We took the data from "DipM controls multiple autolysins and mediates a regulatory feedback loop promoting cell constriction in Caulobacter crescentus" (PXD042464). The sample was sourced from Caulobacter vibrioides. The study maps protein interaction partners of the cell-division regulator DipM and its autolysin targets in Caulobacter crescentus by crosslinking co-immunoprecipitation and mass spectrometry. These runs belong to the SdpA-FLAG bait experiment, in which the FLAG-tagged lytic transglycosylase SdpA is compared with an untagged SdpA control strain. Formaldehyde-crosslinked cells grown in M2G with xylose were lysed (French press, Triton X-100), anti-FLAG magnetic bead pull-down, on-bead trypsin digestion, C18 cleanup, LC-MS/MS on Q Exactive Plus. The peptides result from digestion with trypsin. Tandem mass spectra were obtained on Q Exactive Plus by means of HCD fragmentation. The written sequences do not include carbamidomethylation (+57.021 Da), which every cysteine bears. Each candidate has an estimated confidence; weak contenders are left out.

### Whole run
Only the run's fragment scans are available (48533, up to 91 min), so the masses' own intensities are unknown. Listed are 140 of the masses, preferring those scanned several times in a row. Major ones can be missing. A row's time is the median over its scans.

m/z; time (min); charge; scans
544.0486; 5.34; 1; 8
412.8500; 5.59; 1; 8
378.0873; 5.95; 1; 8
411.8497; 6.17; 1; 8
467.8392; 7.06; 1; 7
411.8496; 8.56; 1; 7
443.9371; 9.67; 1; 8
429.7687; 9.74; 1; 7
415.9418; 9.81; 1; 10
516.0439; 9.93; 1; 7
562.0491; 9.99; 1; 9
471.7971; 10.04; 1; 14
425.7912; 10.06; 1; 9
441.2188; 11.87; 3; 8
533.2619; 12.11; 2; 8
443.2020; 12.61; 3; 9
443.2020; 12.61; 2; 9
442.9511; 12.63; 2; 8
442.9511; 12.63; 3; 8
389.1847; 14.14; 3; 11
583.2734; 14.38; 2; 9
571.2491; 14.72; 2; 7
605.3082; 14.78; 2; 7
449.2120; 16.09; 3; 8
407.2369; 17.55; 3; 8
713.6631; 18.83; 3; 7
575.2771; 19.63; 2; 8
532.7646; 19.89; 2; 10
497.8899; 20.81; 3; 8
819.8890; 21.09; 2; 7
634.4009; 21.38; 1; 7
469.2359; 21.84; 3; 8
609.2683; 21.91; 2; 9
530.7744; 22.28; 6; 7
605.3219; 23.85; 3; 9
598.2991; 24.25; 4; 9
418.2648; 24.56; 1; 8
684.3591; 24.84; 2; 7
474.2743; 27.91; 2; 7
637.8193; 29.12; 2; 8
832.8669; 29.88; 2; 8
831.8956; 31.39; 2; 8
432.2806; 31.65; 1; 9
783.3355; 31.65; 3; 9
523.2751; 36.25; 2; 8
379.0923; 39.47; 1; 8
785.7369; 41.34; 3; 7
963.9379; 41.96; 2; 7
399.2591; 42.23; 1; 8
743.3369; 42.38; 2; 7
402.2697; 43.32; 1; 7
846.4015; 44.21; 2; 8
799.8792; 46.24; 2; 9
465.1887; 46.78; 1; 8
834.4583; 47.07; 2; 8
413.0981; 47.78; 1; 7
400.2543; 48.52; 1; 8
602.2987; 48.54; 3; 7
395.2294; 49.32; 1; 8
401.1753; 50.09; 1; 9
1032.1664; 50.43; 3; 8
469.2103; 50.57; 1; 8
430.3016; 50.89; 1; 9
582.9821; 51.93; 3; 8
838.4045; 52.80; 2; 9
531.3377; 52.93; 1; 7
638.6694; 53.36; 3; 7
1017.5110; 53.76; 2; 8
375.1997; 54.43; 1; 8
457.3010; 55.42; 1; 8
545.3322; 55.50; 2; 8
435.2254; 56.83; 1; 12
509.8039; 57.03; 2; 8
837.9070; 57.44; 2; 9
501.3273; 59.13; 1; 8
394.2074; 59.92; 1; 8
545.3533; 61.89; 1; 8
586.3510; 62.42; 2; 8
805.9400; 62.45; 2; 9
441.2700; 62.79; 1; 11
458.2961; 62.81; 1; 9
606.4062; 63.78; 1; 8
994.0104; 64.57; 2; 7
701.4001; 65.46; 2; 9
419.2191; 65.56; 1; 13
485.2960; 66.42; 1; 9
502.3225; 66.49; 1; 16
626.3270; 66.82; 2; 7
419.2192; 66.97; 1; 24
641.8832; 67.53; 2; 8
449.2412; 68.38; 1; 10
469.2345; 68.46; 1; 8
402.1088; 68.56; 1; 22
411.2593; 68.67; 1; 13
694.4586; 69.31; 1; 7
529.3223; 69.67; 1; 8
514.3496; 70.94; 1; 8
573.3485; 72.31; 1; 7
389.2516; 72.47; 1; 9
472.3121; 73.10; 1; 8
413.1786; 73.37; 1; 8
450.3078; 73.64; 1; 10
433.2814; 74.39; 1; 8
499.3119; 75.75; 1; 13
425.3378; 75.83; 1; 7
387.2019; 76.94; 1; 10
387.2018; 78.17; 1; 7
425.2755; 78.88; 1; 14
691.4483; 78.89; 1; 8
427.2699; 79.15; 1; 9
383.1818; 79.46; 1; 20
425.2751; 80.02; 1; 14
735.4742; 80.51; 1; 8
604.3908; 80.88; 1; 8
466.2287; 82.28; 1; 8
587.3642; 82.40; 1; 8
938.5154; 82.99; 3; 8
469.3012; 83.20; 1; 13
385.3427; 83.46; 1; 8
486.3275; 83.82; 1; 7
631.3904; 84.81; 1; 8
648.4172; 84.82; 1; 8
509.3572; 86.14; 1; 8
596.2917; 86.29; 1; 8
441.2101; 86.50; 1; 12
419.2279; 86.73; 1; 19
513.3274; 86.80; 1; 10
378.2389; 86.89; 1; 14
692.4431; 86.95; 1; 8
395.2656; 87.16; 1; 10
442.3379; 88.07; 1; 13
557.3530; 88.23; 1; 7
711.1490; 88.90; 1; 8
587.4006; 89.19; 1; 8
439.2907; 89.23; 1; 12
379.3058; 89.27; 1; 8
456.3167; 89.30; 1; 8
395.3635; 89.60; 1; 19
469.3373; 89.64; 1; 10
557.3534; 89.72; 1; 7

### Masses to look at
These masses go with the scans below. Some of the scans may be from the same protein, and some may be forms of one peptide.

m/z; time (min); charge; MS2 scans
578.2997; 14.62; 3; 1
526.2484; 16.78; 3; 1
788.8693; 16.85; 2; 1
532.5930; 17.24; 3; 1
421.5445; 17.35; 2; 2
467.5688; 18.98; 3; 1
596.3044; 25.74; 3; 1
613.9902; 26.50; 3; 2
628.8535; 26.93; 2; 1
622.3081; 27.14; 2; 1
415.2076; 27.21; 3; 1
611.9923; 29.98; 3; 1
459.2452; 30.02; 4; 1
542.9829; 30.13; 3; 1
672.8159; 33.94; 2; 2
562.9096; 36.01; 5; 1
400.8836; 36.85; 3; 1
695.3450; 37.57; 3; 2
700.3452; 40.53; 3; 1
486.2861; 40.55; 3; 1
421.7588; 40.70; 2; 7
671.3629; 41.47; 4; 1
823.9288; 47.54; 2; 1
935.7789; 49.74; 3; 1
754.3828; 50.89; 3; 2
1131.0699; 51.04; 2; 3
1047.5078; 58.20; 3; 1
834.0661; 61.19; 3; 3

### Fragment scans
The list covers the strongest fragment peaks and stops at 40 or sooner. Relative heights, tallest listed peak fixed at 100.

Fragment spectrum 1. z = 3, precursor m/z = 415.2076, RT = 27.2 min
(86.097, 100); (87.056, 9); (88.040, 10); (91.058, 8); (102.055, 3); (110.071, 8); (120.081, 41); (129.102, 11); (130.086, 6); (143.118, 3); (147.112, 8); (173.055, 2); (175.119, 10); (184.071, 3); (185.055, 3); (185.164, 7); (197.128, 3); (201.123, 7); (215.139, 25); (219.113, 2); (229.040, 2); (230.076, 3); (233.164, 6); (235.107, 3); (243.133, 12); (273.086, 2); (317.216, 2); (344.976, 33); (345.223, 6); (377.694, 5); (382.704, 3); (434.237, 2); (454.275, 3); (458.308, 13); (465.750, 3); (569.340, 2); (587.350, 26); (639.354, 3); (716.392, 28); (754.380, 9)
Ranking:
#1 NDFLDNAHGLK - secure, 99%
From: Metallophosphatase family protein (CCNA_00167, A0A0H3C3X6)
What each peak is: 147.112 is y1 | 317.216 is y3 | 454.275 is y4 | 639.354 is y6 | 754.380 is y7 | 377.694 is y7++ | 434.237 is y8++ | 230.076 is b2 | 129.102 is y1-H2O | 130.086 is y1-NH3 | 87.056 is a1 | 86.097 is imm L/I | 88.040 is imm D | 110.071 is imm H | 120.081 is imm F
Apparently also in the isolation window: IEELGLR [z=2] - 175.119 is y1 | 243.133 is b2 | 345.223 is y3 | 458.308 is y4 | 587.350 is y5 | 716.392 is y6

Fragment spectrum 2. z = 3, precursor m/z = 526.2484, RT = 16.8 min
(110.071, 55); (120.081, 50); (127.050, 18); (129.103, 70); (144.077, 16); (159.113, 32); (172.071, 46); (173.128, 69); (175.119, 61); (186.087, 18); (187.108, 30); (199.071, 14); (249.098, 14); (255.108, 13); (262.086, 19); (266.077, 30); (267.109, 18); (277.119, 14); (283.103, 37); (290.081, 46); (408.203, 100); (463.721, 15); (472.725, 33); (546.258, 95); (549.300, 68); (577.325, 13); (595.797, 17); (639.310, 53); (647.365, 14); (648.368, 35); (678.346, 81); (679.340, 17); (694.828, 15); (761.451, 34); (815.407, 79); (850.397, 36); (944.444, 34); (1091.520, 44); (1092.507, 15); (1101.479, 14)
Ranking:
#1 NGQSVFEHEATTTR - secure, 99%
From: ABC transporter-associated protein SufB (sufB, A0A0H3C9H3)
What each peak is: 175.119 is y1 | 549.300 is y5 | 678.346 is y6 | 815.407 is y7 | 408.203 is y7++ | 944.444 is y8 | 472.725 is y8++ | 1091.520 is y9 | 546.258 is y9++ | 595.797 is y10++ | 639.310 is y11++ | 172.071 is b2 | 463.721 is y8-H2O++ | 694.828 is y12-NH3++ | 283.103 is b3-NH3 | 144.077 is a2 | 159.113 is int SV-CO | 186.087 is int GQ | 187.108 is int SV | 249.098 is int EH-H2O | 267.109 is int EH | 277.119 is int FE | 110.071 is imm H | 120.081 is imm F

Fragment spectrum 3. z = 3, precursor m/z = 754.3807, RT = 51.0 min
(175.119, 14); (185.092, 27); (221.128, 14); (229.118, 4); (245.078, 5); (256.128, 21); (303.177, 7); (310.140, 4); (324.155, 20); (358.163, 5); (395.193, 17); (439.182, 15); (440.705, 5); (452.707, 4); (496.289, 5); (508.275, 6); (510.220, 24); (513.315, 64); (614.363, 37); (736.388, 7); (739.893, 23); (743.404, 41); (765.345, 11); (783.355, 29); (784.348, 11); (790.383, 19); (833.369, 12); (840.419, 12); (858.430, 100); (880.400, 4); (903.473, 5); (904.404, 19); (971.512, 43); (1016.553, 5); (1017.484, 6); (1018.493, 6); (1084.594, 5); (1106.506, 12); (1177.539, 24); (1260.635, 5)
Ranking:
#1 TTAPPDEAPPEALLDETPIQR - secure, 99%
From: Uncharacterized protein (CCNA_00427, A0A0H3C5D8)
What each peak is: 175.119 is y1 | 303.177 is y2 | 513.315 is y4 | 614.363 is y5 | 743.404 is y6 | 858.430 is y7 | 971.512 is y8 | 1084.594 is y9 | 739.893 is y13++ | 783.355 is b8 | 880.400 is b9 | 1106.506 is b11 | 1177.539 is b12 | 496.289 is y4-NH3 | 840.419 is y7-H2O | 185.092 is b2-H2O | 256.128 is b3-H2O | 765.345 is b8-H2O | 229.118 is int LD | 245.078 is int DE | 310.140 is int PPD | 324.155 is int PPE | 358.163 is int LDE | 395.193 is int EAPP | 439.182 is int PPDE | 508.275 is int PPEAL | 510.220 is int PPDEA

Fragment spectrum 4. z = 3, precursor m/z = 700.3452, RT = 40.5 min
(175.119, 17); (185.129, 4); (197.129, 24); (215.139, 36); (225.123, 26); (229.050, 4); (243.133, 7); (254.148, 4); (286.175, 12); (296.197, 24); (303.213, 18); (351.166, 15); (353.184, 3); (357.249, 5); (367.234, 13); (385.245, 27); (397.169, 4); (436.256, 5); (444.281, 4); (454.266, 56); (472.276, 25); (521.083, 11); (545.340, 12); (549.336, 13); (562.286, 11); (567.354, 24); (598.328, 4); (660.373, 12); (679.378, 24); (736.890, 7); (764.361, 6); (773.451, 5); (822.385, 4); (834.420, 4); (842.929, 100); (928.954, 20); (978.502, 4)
Ranking:
#1 ELGDPDDARDELIDLEKR - secure, 99%
From: Lon protease (lon, B8GX12)
What each peak is: 175.119 is y1 | 303.213 is y2 | 545.340 is y4 | 660.373 is y5 | 773.451 is y6 | 679.378 is y11++ | 736.890 is y12++ | 842.929 is y14++ | 928.954 is y16++ | 243.133 is b2 | 834.420 is y14-NH3++ | 225.123 is b2-H2O | 397.169 is b4-H2O | 215.139 is a2

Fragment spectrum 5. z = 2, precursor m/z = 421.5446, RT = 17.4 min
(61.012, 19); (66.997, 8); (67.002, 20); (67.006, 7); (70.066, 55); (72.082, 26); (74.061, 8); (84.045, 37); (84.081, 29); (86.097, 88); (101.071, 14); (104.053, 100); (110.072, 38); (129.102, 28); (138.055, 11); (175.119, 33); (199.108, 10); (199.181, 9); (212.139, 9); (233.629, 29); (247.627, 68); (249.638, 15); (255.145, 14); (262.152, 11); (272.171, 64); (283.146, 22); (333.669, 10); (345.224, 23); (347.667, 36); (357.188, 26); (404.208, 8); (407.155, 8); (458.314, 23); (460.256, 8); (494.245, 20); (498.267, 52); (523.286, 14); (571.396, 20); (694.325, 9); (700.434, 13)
Ranking: unknown
A peptide near this m/z would explain some peaks: RAEHAELIAVR [z=3] - 175.119 is y1 | 345.224 is y3 | 357.188 is b3 | 494.245 is b4 | 571.396 is y5 | 694.325 is b6 | 700.434 is y6

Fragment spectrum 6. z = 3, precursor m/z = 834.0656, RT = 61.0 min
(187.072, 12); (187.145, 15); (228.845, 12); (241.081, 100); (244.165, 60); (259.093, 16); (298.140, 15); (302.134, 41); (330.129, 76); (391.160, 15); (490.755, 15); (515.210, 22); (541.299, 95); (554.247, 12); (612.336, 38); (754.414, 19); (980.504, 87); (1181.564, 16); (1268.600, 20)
Ranking:
#1 [+42.0106]-TDAQGFDALASLSSNPEAAAPAEPK - probable, 90%
From: Small ribosomal subunit protein uS9 (rpsI, B8H554)
What each peak is: 244.165 is y2 | 541.299 is y5 | 612.336 is y6 | 754.414 is y8 | 980.504 is y10 | 490.755 is y10++ | 1268.600 is y13 | 259.093 is b2 | 330.129 is b3 | 515.210 is b5 | 241.081 is b2-H2O | 302.134 is a3 | 187.072 is int DA | 298.140 is int PEA | 391.160 is int GFDA

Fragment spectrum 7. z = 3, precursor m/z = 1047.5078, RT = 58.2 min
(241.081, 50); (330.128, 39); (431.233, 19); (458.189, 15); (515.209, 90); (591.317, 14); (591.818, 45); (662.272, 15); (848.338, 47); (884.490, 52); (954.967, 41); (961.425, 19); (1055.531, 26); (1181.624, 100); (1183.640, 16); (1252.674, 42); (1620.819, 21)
Compared with scan 6, the neutral mass is about 640.33 Da heavier. Shared peaks include scan 6's b3 and b5. Moved by the same mass: scan 6's y2 to 884.490 (y8 here), y5 to 1181.624 (y11 here), y6 to 1252.674 (y12 here), y10 to 1620.819 (y16 here).
Ranking:
#1 [+42.0106]-TDAQGFDALASLSSNPEAAAPAEPKIDAQGR - probable, 90%
From: Small ribosomal subunit protein uS9 (rpsI, B8H554)
What each peak is: 431.233 is y4 | 884.490 is y8 | 1181.624 is y11 | 591.317 is y11++ | 1252.674 is y12 | 1620.819 is y16 | 954.967 is y19++ | 330.128 is b3 | 458.189 is b4 | 515.209 is b5 | 662.272 is b6 | 848.338 is b8 | 961.425 is b9 | 241.081 is b2-H2O

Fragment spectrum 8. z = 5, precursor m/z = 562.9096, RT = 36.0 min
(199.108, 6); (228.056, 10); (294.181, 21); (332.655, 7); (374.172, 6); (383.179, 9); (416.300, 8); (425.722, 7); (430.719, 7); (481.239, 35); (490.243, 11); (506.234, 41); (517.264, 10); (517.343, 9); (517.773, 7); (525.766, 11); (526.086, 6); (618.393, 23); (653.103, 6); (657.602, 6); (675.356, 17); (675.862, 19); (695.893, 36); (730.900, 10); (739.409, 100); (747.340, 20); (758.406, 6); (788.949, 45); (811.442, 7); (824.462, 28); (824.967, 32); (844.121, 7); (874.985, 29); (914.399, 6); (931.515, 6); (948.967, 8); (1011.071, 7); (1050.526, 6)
Ranking:
#1 AIPTGVDHGTITAVSGGRPYEITTLRK - probable, 90%
From: Poly(A) polymerase/tRNA-nucleotidyltransferase (CCNA_00413, A0A0H3C6S6)
What each peak is: 416.300 is y3 | 517.343 is y4 | 618.393 is y5 | 695.893 is y12++ | 739.409 is y13++ | 788.949 is y14++ | 824.462 is y15++ | 874.985 is y16++ | 526.086 is y25^5 | 730.900 is y13-NH3++ | 199.108 is int PT | 824.967 is y15++ 13C

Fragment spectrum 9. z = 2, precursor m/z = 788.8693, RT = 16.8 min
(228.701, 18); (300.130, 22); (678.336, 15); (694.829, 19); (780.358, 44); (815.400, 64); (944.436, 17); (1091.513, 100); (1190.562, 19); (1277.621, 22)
The same neutral mass as scan 2, in a different charge state and at about the same time. The peaks in common include that scan's y6, y7, y8 and y9.
Ranking:
#1 NGQSVFEHEATTTR - probable, 90%
From: ABC transporter-associated protein SufB (sufB, A0A0H3C9H3)
What each peak is: 678.336 is y6 | 815.400 is y7 | 944.436 is y8 | 1091.513 is y9 | 1190.562 is y10 | 1277.621 is y11 | 300.130 is b3 | 694.829 is y12-NH3++ | 780.358 is precursor-NH3++

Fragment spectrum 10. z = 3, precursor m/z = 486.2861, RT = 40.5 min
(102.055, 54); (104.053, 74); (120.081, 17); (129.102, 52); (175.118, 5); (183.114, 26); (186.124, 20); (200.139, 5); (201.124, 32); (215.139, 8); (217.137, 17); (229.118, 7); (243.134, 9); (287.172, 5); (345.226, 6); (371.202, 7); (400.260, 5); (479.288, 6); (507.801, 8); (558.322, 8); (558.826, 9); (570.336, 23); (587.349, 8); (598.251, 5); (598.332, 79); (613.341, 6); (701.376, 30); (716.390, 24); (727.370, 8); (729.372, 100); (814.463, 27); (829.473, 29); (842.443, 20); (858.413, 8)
Ranking:
#1 EVITGKIEELGLR - secure, 99%
From: NADP-dependent malic enzyme (CCNA_02704, A0A0H3CCV7)
What each peak is: 175.118 is y1 | 345.226 is y3 | 587.349 is y5 | 716.390 is y6 | 829.473 is y7 | 479.288 is y8++ | 507.801 is y9++ | 558.322 is y10++ | 229.118 is b2 | 102.055 is a1 | 201.124 is a2 | 287.172 is int TGK | 558.826 is y10++ 13C

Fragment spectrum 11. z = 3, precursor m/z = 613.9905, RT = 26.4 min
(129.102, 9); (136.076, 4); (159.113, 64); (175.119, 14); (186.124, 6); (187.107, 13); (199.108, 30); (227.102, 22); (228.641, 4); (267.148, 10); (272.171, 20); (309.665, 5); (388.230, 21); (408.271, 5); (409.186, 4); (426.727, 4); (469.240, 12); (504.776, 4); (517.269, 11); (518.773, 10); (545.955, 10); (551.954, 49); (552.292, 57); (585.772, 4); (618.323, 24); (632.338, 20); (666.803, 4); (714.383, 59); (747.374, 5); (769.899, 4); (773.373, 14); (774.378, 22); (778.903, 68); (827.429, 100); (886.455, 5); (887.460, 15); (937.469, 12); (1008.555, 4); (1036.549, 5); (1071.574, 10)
Ranking:
#1 SVPEAERPSLGVTEGGVR - probable, 90%
From: O-succinylhomoserine sulfhydrylase (metZ, A0A0H3C9I9)
What each peak is: 175.119 is y1 | 388.230 is y4 | 517.269 is y5 | 618.323 is y6 | 309.665 is y6++ | 1071.574 is y11 | 714.383 is y14++ | 778.903 is y15++ | 827.429 is y16++ | 551.954 is y16+++ | 187.107 is b2 | 769.899 is y15-H2O++ | 159.113 is a2 | 199.108 is int PE-CO | 227.102 is int PE | 552.292 is y16+++ 13C

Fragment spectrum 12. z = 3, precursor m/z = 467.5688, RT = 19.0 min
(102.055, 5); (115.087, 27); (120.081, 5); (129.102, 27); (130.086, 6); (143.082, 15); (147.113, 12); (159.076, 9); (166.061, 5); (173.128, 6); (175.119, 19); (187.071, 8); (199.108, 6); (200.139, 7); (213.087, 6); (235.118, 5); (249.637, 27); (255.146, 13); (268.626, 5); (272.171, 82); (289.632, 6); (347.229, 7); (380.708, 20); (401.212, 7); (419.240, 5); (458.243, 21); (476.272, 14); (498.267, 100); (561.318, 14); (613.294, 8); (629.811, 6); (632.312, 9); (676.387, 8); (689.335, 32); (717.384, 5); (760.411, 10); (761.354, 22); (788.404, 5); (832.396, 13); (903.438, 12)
Ranking:
#1 AAGRFEGVDPEPR - secure, 99%
From: 3-mercaptopyruvate sulfurtransferase (CCNA_01492, A0A0H3C879)
What each peak is: 175.119 is y1 | 272.171 is y2 | 401.212 is y3 | 498.267 is y4 | 249.637 is y4++ | 613.294 is y5 | 629.811 is y11++ | 143.082 is b2 | 632.312 is b6 | 689.335 is b7 | 788.404 is b8 | 903.438 is b9 | 255.146 is y2-NH3 | 115.087 is a2 | 760.411 is a8 | 159.076 is int EG-CO | 187.071 is int EG | 213.087 is int DP | 102.055 is imm E | 120.081 is imm F

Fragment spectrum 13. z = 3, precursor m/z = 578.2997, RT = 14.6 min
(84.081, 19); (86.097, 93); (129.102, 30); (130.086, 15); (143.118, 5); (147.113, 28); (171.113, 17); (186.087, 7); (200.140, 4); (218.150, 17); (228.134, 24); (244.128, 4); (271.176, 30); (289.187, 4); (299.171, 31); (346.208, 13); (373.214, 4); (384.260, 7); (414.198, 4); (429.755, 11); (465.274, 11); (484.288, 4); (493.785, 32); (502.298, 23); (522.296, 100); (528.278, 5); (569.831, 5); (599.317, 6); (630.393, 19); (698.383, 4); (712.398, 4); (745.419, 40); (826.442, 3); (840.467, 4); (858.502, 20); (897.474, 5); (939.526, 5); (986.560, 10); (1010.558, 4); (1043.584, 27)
Ranking: none found
A peptide near this m/z would explain some peaks: IGGAIDKGVGAAK [z=2] - 147.113 is y1 | 171.113 is b2 | 218.150 is y2 | 228.134 is b3 | 289.187 is y3 | 299.171 is b4 | 346.208 is y4 | 502.298 is y6 | 630.393 is y7 | 712.398 is b8 | 745.419 is y8 | 858.502 is y9 | 939.526 is b11 | 986.560 is y11 | 1010.558 is b12 | 1043.584 is y12

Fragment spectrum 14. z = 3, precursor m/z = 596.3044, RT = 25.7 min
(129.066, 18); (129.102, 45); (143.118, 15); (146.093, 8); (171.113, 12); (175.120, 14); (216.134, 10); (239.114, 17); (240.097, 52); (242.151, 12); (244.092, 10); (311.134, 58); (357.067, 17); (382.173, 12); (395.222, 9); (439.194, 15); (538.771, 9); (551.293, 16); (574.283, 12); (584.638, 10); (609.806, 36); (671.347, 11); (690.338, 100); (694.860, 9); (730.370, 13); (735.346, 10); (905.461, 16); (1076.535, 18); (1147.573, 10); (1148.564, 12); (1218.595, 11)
Ranking:
#1 QQAAGIAAGNSKPWMTR - secure, 99%
From: Uncharacterized protein (CCNA_00427, A0A0H3C5D8)
What each peak is: 175.120 is y1 | 690.338 is y5 | 905.461 is y7 | 1076.535 is y9 | 538.771 is y9++ | 1147.573 is y10 | 574.283 is y10++ | 1218.595 is y11 | 609.806 is y11++ | 694.860 is y13++ | 730.370 is y14++ | 239.114 is b2-H2O | 240.097 is b2-NH3 | 311.134 is b3-NH3 | 382.173 is b4-NH3 | 439.194 is b5-NH3 | 551.293 is b6-H2O | 129.066 is int AG | 143.118 is int GI-CO | 171.113 is int GI | 216.134 is int SK | 242.151 is int AGI

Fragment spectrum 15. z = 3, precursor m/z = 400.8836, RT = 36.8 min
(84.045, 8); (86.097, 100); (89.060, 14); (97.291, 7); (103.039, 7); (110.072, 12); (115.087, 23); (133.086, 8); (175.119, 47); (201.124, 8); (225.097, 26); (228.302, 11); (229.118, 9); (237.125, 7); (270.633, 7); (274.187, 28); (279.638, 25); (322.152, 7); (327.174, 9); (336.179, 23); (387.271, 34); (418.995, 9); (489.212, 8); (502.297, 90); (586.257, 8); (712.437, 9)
Ranking:
#1 TYHSPLDLVR - secure, 99%
From: ornithine decarboxylase (CCNA_00365, A0A0H3C6N1)
What each peak is: 175.119 is y1 | 274.187 is y2 | 387.271 is y3 | 502.297 is y4 | 712.437 is y6 | 489.212 is b4 | 586.257 is b5 | 237.125 is a2 | 201.124 is int LD-CO | 225.097 is int HS | 229.118 is int LD | 322.152 is int HSP | 86.097 is imm L/I | 110.072 is imm H

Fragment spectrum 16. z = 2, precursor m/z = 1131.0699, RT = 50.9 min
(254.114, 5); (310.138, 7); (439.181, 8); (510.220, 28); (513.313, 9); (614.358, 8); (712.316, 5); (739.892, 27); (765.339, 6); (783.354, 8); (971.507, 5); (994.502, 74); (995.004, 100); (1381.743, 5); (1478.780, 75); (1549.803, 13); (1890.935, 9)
Same neutral mass as scan 3, in a different charge state and at about the same time. Shared peaks include that scan's b8, y4, y5, y8 and y13++.
Ranking:
#1 TTAPPDEAPPEALLDETPIQR - probable, 90%
From: Uncharacterized protein (CCNA_00427, A0A0H3C5D8)
What each peak is: 513.313 is y4 | 614.358 is y5 | 971.507 is y8 | 1381.743 is y12 | 1478.780 is y13 | 739.892 is y13++ | 1549.803 is y14 | 1890.935 is y17 | 994.502 is y18++ | 712.316 is b7 | 783.354 is b8 | 765.339 is b8-H2O | 310.138 is int PPD | 439.181 is int PPDE | 510.220 is int PPDEA | 995.004 is y18++ 13C

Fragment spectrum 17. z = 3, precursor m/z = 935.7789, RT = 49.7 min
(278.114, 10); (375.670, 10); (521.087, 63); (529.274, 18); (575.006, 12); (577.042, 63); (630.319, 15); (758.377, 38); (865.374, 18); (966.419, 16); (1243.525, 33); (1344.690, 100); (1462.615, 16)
Ranking:
#1 RYDDTVDTYNFAPVNYIQTPQER - probable, 90%
From: TonB-dependent receptor (CCNA_02910, A0A0H3CBS1)
What each peak is: 529.274 is y4 | 630.319 is y5 | 758.377 is y6 | 1344.690 is y11 | 375.670 is b6++ | 865.374 is b7 | 966.419 is b8 | 1243.525 is b10 | 278.114 is int YN

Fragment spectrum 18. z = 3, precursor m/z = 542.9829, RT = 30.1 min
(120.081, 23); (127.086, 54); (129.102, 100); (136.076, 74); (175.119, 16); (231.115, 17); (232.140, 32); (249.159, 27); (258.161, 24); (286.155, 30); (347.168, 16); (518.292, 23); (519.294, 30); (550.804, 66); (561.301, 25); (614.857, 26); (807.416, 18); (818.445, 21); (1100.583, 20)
Ranking:
#1 VWIKPGKGSITIN[+0.9840]GR - secure, 98%
From: Small ribosomal subunit protein uS9 (rpsI, B8H554)
What each peak is: 175.119 is y1 | 232.140 is y2 | 347.168 is y3 | 561.301 is y5 | 818.445 is y8 | 550.804 is y11++ | 614.857 is y12++ | 286.155 is b2 | 258.161 is a2

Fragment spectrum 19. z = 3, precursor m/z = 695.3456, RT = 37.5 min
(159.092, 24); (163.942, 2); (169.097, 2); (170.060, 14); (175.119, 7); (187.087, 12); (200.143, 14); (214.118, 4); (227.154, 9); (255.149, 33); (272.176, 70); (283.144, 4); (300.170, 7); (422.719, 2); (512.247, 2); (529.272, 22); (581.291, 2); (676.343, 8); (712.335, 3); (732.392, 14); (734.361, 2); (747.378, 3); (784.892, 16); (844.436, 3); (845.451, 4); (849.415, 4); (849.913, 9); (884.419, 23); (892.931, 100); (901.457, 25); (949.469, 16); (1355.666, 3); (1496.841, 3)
Ranking:
#1 WISEGRPIEDGPAFPQER - secure, 99%
From: 3-mercaptopyruvate sulfurtransferase (CCNA_01492, A0A0H3C879)
What each peak is: 175.119 is y1 | 529.272 is y4 | 676.343 is y5 | 747.378 is y6 | 844.436 is y7 | 422.719 is y7++ | 901.457 is y8 | 1355.666 is y12 | 784.892 is y14++ | 849.415 is y15++ | 892.931 is y16++ | 949.469 is y17++ | 300.170 is b2 | 512.247 is y4-NH3 | 884.419 is y8-NH3 | 712.335 is b6-NH3 | 272.176 is a2 | 169.097 is int PA | 159.092 is imm W | 849.913 is y15++ 13C

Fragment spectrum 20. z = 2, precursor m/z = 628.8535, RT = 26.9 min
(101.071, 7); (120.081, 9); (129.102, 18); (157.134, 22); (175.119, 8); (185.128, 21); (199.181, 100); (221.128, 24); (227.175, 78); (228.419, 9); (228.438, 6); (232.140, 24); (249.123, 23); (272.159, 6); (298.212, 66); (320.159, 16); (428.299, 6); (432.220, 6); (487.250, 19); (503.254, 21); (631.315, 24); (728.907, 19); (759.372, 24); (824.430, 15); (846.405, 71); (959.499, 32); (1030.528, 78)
Ranking:
#1 LIALSQQAAEGR - secure, 99%
From: Metallophosphatase family protein (CCNA_00167, A0A0H3C3X6)
What each peak is: 175.119 is y1 | 232.140 is y2 | 432.220 is y4 | 503.254 is y5 | 631.315 is y6 | 759.372 is y7 | 846.405 is y8 | 959.499 is y9 | 1030.528 is y10 | 227.175 is b2 | 298.212 is b3 | 199.181 is a2 | 157.134 is int IA-CO | 185.128 is int IA | 272.159 is int ALS | 101.071 is imm Q

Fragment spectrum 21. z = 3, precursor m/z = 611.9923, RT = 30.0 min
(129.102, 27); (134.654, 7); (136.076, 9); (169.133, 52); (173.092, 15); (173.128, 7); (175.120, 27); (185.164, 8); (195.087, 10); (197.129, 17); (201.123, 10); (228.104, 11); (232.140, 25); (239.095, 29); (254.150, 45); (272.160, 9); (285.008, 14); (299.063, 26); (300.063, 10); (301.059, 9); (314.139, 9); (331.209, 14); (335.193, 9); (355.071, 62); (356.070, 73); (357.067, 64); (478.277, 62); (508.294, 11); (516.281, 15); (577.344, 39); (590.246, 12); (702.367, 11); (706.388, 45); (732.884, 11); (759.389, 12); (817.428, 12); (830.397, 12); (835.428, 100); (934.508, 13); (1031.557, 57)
Ranking:
#1 ATVVHGHTPVEEVFVGR - secure, 99%
From: Metallophosphatase family protein (CCNA_00167, A0A0H3C3X6)
What each peak is: 175.120 is y1 | 232.140 is y2 | 331.209 is y3 | 478.277 is y4 | 577.344 is y5 | 706.388 is y6 | 835.428 is y7 | 934.508 is y8 | 1031.557 is y9 | 516.281 is y9++ | 173.092 is b2 | 272.160 is b3 | 508.294 is b5 | 702.367 is b7 | 817.428 is y7-H2O | 254.150 is b3-H2O | 169.133 is int PV-CO | 173.128 is int TV-CO | 195.087 is int HG | 197.129 is int PV | 201.123 is int TV

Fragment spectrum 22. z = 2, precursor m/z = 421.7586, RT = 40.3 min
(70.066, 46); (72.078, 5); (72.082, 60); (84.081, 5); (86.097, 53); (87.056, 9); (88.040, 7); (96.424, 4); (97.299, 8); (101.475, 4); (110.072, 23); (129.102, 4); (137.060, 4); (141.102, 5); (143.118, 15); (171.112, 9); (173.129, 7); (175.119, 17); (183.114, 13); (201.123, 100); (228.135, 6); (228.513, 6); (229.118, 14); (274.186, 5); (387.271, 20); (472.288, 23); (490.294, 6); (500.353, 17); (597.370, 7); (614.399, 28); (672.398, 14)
Ranking:
#1 DLNLIVR - secure, 99%
From: ornithine decarboxylase (CCNA_00365, A0A0H3C6N1)
What each peak is: 175.119 is y1 | 274.186 is y2 | 387.271 is y3 | 500.353 is y4 | 614.399 is y5 | 229.118 is b2 | 597.370 is y5-NH3 | 88.040 is a1 | 201.123 is a2 | 228.135 is int LN | 72.082 is imm V | 86.097 is imm L/I | 87.056 is imm N

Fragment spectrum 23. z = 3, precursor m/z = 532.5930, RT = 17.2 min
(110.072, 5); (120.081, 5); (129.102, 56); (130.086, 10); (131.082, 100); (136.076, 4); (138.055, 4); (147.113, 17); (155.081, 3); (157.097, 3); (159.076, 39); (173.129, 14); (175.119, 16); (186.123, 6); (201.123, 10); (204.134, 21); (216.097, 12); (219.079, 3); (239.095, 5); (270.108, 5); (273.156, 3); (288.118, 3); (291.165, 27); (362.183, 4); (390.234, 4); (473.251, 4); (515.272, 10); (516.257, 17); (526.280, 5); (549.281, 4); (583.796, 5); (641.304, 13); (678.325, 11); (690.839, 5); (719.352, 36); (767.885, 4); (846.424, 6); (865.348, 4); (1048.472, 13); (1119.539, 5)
Ranking:
#1 SAGVDDDRVYQVSGK - secure, 99%
From: Chemotaxis motB protein (CCNA_01644, A0A0H3C8L1)
What each peak is: 147.113 is y1 | 204.134 is y2 | 291.165 is y3 | 390.234 is y4 | 526.280 is y9++ | 583.796 is y10++ | 641.304 is y11++ | 690.839 is y12++ | 719.352 is y13++ | 159.076 is b2 | 216.097 is b3 | 129.102 is y1-H2O | 130.086 is y1-NH3 | 186.123 is y2-H2O | 273.156 is y3-H2O | 131.082 is a2 | 157.097 is int GV | 136.076 is imm Y

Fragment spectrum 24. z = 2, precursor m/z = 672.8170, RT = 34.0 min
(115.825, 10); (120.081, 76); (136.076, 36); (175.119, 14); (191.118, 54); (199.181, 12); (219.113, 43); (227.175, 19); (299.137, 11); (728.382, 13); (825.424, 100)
Ranking:
#1 FAGEDPGFVYSR - probable, 90%
From: O-succinylhomoserine sulfhydrylase (metZ, A0A0H3C9I9)
What each peak is: 175.119 is y1 | 728.382 is y6 | 825.424 is y7 | 219.113 is b2 | 191.118 is a2 | 120.081 is imm F | 136.076 is imm Y

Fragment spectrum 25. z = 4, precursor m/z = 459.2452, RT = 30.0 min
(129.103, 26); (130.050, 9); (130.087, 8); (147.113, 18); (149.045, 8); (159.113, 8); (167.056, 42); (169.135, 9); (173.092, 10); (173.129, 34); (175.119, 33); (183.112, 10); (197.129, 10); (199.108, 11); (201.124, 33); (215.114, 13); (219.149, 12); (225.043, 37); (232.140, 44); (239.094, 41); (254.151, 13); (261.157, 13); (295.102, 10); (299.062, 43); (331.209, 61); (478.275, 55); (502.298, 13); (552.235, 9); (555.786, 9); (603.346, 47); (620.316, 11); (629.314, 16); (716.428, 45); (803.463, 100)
Same neutral mass as scan 21, at another charge and at about the same time. Recurring here: that scan's b2, y1, y2, y3 and y4.
Ranking:
#1 ATVVHGHTPVEEVFVGR - probable, 90%
From: Metallophosphatase family protein (CCNA_00167, A0A0H3C3X6)
What each peak is: 175.119 is y1 | 232.140 is y2 | 331.209 is y3 | 478.275 is y4 | 173.092 is b2 | 629.314 is b12++ | 215.114 is y2-NH3 | 254.151 is b3-H2O | 555.786 is b11-H2O++

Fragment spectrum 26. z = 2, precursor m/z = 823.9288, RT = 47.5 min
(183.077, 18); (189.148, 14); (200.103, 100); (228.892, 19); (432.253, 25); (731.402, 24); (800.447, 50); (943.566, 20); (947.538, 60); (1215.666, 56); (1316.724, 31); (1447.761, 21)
Ranking:
#1 AQMTGGGTVIALDLGSR - probable, 90%
From: O-succinylhomoserine sulfhydrylase (metZ, A0A0H3C9I9)
What each peak is: 432.253 is y4 | 731.402 is y7 | 943.566 is y9 | 1215.666 is y13 | 1316.724 is y14 | 1447.761 is y15 | 200.103 is b2 | 183.077 is b2-NH3

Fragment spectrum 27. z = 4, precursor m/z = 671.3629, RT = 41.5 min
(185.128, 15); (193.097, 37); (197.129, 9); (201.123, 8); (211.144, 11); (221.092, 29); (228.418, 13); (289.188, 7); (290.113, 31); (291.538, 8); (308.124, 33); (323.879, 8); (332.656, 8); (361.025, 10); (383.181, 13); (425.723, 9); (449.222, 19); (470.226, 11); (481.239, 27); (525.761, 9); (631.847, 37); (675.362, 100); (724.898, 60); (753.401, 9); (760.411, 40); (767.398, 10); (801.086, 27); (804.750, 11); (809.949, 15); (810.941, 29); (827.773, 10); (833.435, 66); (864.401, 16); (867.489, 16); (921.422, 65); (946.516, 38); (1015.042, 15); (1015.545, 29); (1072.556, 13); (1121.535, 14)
Compared with scan 8, this peptide measures about 128.09 Da lighter. Moved by the same mass, divided by the ion's charge: scan 8's y12++ to 631.847 (y11++ here), y13++ to 675.362 (y12++ here), y14++ to 724.898 (y13++ here), y15++ to 760.411 (y14++ here), y16++ to 810.941 (y15++ here).
Ranking:
#1 AIPTGVDHGTITAVSGGRPYEITTLR - probable, 90%
From: Poly(A) polymerase/tRNA-nucleotidyltransferase (CCNA_00413, A0A0H3C6S6)
What each peak is: 631.847 is y11++ | 675.362 is y12++ | 724.898 is y13++ | 760.411 is y14++ | 810.941 is y15++ | 867.489 is y16++ | 946.516 is y18++ | 1015.042 is y19++ | 1072.556 is y20++ | 767.398 is y22+++ | 801.086 is y23+++ | 833.435 is y24+++ | 185.128 is b2 | 211.144 is int IP | 470.226 is int PTGVD | 1015.545 is y19++ 13C

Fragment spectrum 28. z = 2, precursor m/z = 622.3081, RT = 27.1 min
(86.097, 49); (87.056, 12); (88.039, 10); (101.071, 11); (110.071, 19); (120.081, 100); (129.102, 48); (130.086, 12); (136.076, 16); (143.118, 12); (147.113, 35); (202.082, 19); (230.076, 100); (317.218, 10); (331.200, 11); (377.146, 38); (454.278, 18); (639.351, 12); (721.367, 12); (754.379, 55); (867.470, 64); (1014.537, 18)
The same neutral mass as scan 1, at another charge and at about the same time. Shared peaks include that scan's b2, y1, y3, y4, y6 and y7.
Ranking:
#1 NDFLDNAHGLK - secure, 99%
From: Metallophosphatase family protein (CCNA_00167, A0A0H3C3X6)
What each peak is: 147.113 is y1 | 317.218 is y3 | 454.278 is y4 | 639.351 is y6 | 754.379 is y7 | 867.470 is y8 | 1014.537 is y9 | 230.076 is b2 | 377.146 is b3 | 129.102 is y1-H2O | 130.086 is y1-NH3 | 87.056 is a1 | 202.082 is a2 | 86.097 is imm L/I | 88.039 is imm D | 110.071 is imm H | 120.081 is imm F

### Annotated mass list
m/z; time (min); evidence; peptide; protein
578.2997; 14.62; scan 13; not assigned; -
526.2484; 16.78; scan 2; NGQSVFEHEATTTR; sufB
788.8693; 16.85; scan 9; NGQSVFEHEATTTR; sufB
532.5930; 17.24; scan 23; SAGVDDDRVYQVSGK; Chemotaxis motB protein (A0A0H3C8L1)
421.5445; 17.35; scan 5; not assigned; -
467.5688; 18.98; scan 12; AAGRFEGVDPEPR; 3-mercaptopyruvate sulfurtransferase (A0A0H3C879)
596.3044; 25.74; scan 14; QQAAGIAAGNSKPWMTR; Uncharacterized protein (A0A0H3C5D8)
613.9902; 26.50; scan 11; SVPEAERPSLGVTEGGVR; metZ
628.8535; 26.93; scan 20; LIALSQQAAEGR; Metallophosphatase family protein (A0A0H3C3X6)
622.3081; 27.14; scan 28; NDFLDNAHGLK; Metallophosphatase family protein (A0A0H3C3X6)
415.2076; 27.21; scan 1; NDFLDNAHGLK; Metallophosphatase family protein (A0A0H3C3X6)
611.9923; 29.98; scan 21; ATVVHGHTPVEEVFVGR; Metallophosphatase family protein (A0A0H3C3X6)
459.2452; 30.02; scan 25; ATVVHGHTPVEEVFVGR; Metallophosphatase family protein (A0A0H3C3X6)
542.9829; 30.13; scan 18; VWIKPGKGSITIN[+0.9840]GR; rpsI
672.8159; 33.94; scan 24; FAGEDPGFVYSR; metZ
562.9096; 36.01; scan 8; AIPTGVDHGTITAVSGGRPYEITTLRK; Poly(A) polymerase/tRNA-nucleotidyltransferase (A0A0H3C6S6)
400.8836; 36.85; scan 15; TYHSPLDLVR; ornithine decarboxylase (A0A0H3C6N1)
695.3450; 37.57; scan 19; WISEGRPIEDGPAFPQER; 3-mercaptopyruvate sulfurtransferase (A0A0H3C879)
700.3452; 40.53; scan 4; ELGDPDDARDELIDLEKR; lon
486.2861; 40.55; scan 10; EVITGKIEELGLR; NADP-dependent malic enzyme (A0A0H3CCV7)
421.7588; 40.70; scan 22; DLNLIVR; ornithine decarboxylase (A0A0H3C6N1)
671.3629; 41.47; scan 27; AIPTGVDHGTITAVSGGRPYEITTLR; Poly(A) polymerase/tRNA-nucleotidyltransferase (A0A0H3C6S6)
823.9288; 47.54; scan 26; AQMTGGGTVIALDLGSR; metZ
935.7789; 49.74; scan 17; RYDDTVDTYNFAPVNYIQTPQER; TonB-dependent receptor (A0A0H3CBS1)
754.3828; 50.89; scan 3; TTAPPDEAPPEALLDETPIQR; Uncharacterized protein (A0A0H3C5D8)
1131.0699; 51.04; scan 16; TTAPPDEAPPEALLDETPIQR; Uncharacterized protein (A0A0H3C5D8)
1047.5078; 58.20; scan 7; [+42.0106]-TDAQGFDALASLSSNPEAAAPAEPKIDAQGR; rpsI
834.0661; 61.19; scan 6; [+42.0106]-TDAQGFDALASLSSNPEAAAPAEPK; rpsI

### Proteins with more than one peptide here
- Scans 1, 20, 21, 25 and 28: 3 peptides of Metallophosphatase family protein (CCNA_00167, A0A0H3C3X6). These scans cover residues 85-96 and 206-233 of its 269 residues.
- Scans 3, 14 and 16: 2 peptides of Uncharacterized protein (CCNA_00427, A0A0H3C5D8). These scans cover residues 2-22 and 46-62 of its 62 residues.
- Scans 6, 7 and 18: 3 peptides of Small ribosomal subunit protein uS9 (rpsI, B8H554). These scans cover residues 2-32 and 46-60 of its 157 residues.
- Scans 8 and 27: 2 peptides of Poly(A) polymerase/tRNA-nucleotidyltransferase (CCNA_00413, A0A0H3C6S6). These scans cover residues 74-100 of its 417 residues.
- Scans 11, 24 and 26: 3 peptides of O-succinylhomoserine sulfhydrylase (metZ, A0A0H3C9I9). These scans cover residues 49-60, 303-319 and 355-372 of its 394 residues.
- Scans 12 and 19: 2 peptides of 3-mercaptopyruvate sulfurtransferase (CCNA_01492, A0A0H3C879). These scans cover residues 127-144 and 177-189 of its 285 residues.
- Scans 15 and 22: 2 peptides of ornithine decarboxylase (CCNA_00365, A0A0H3C6N1). These scans cover residues 3-12 and 131-137 of its 419 residues.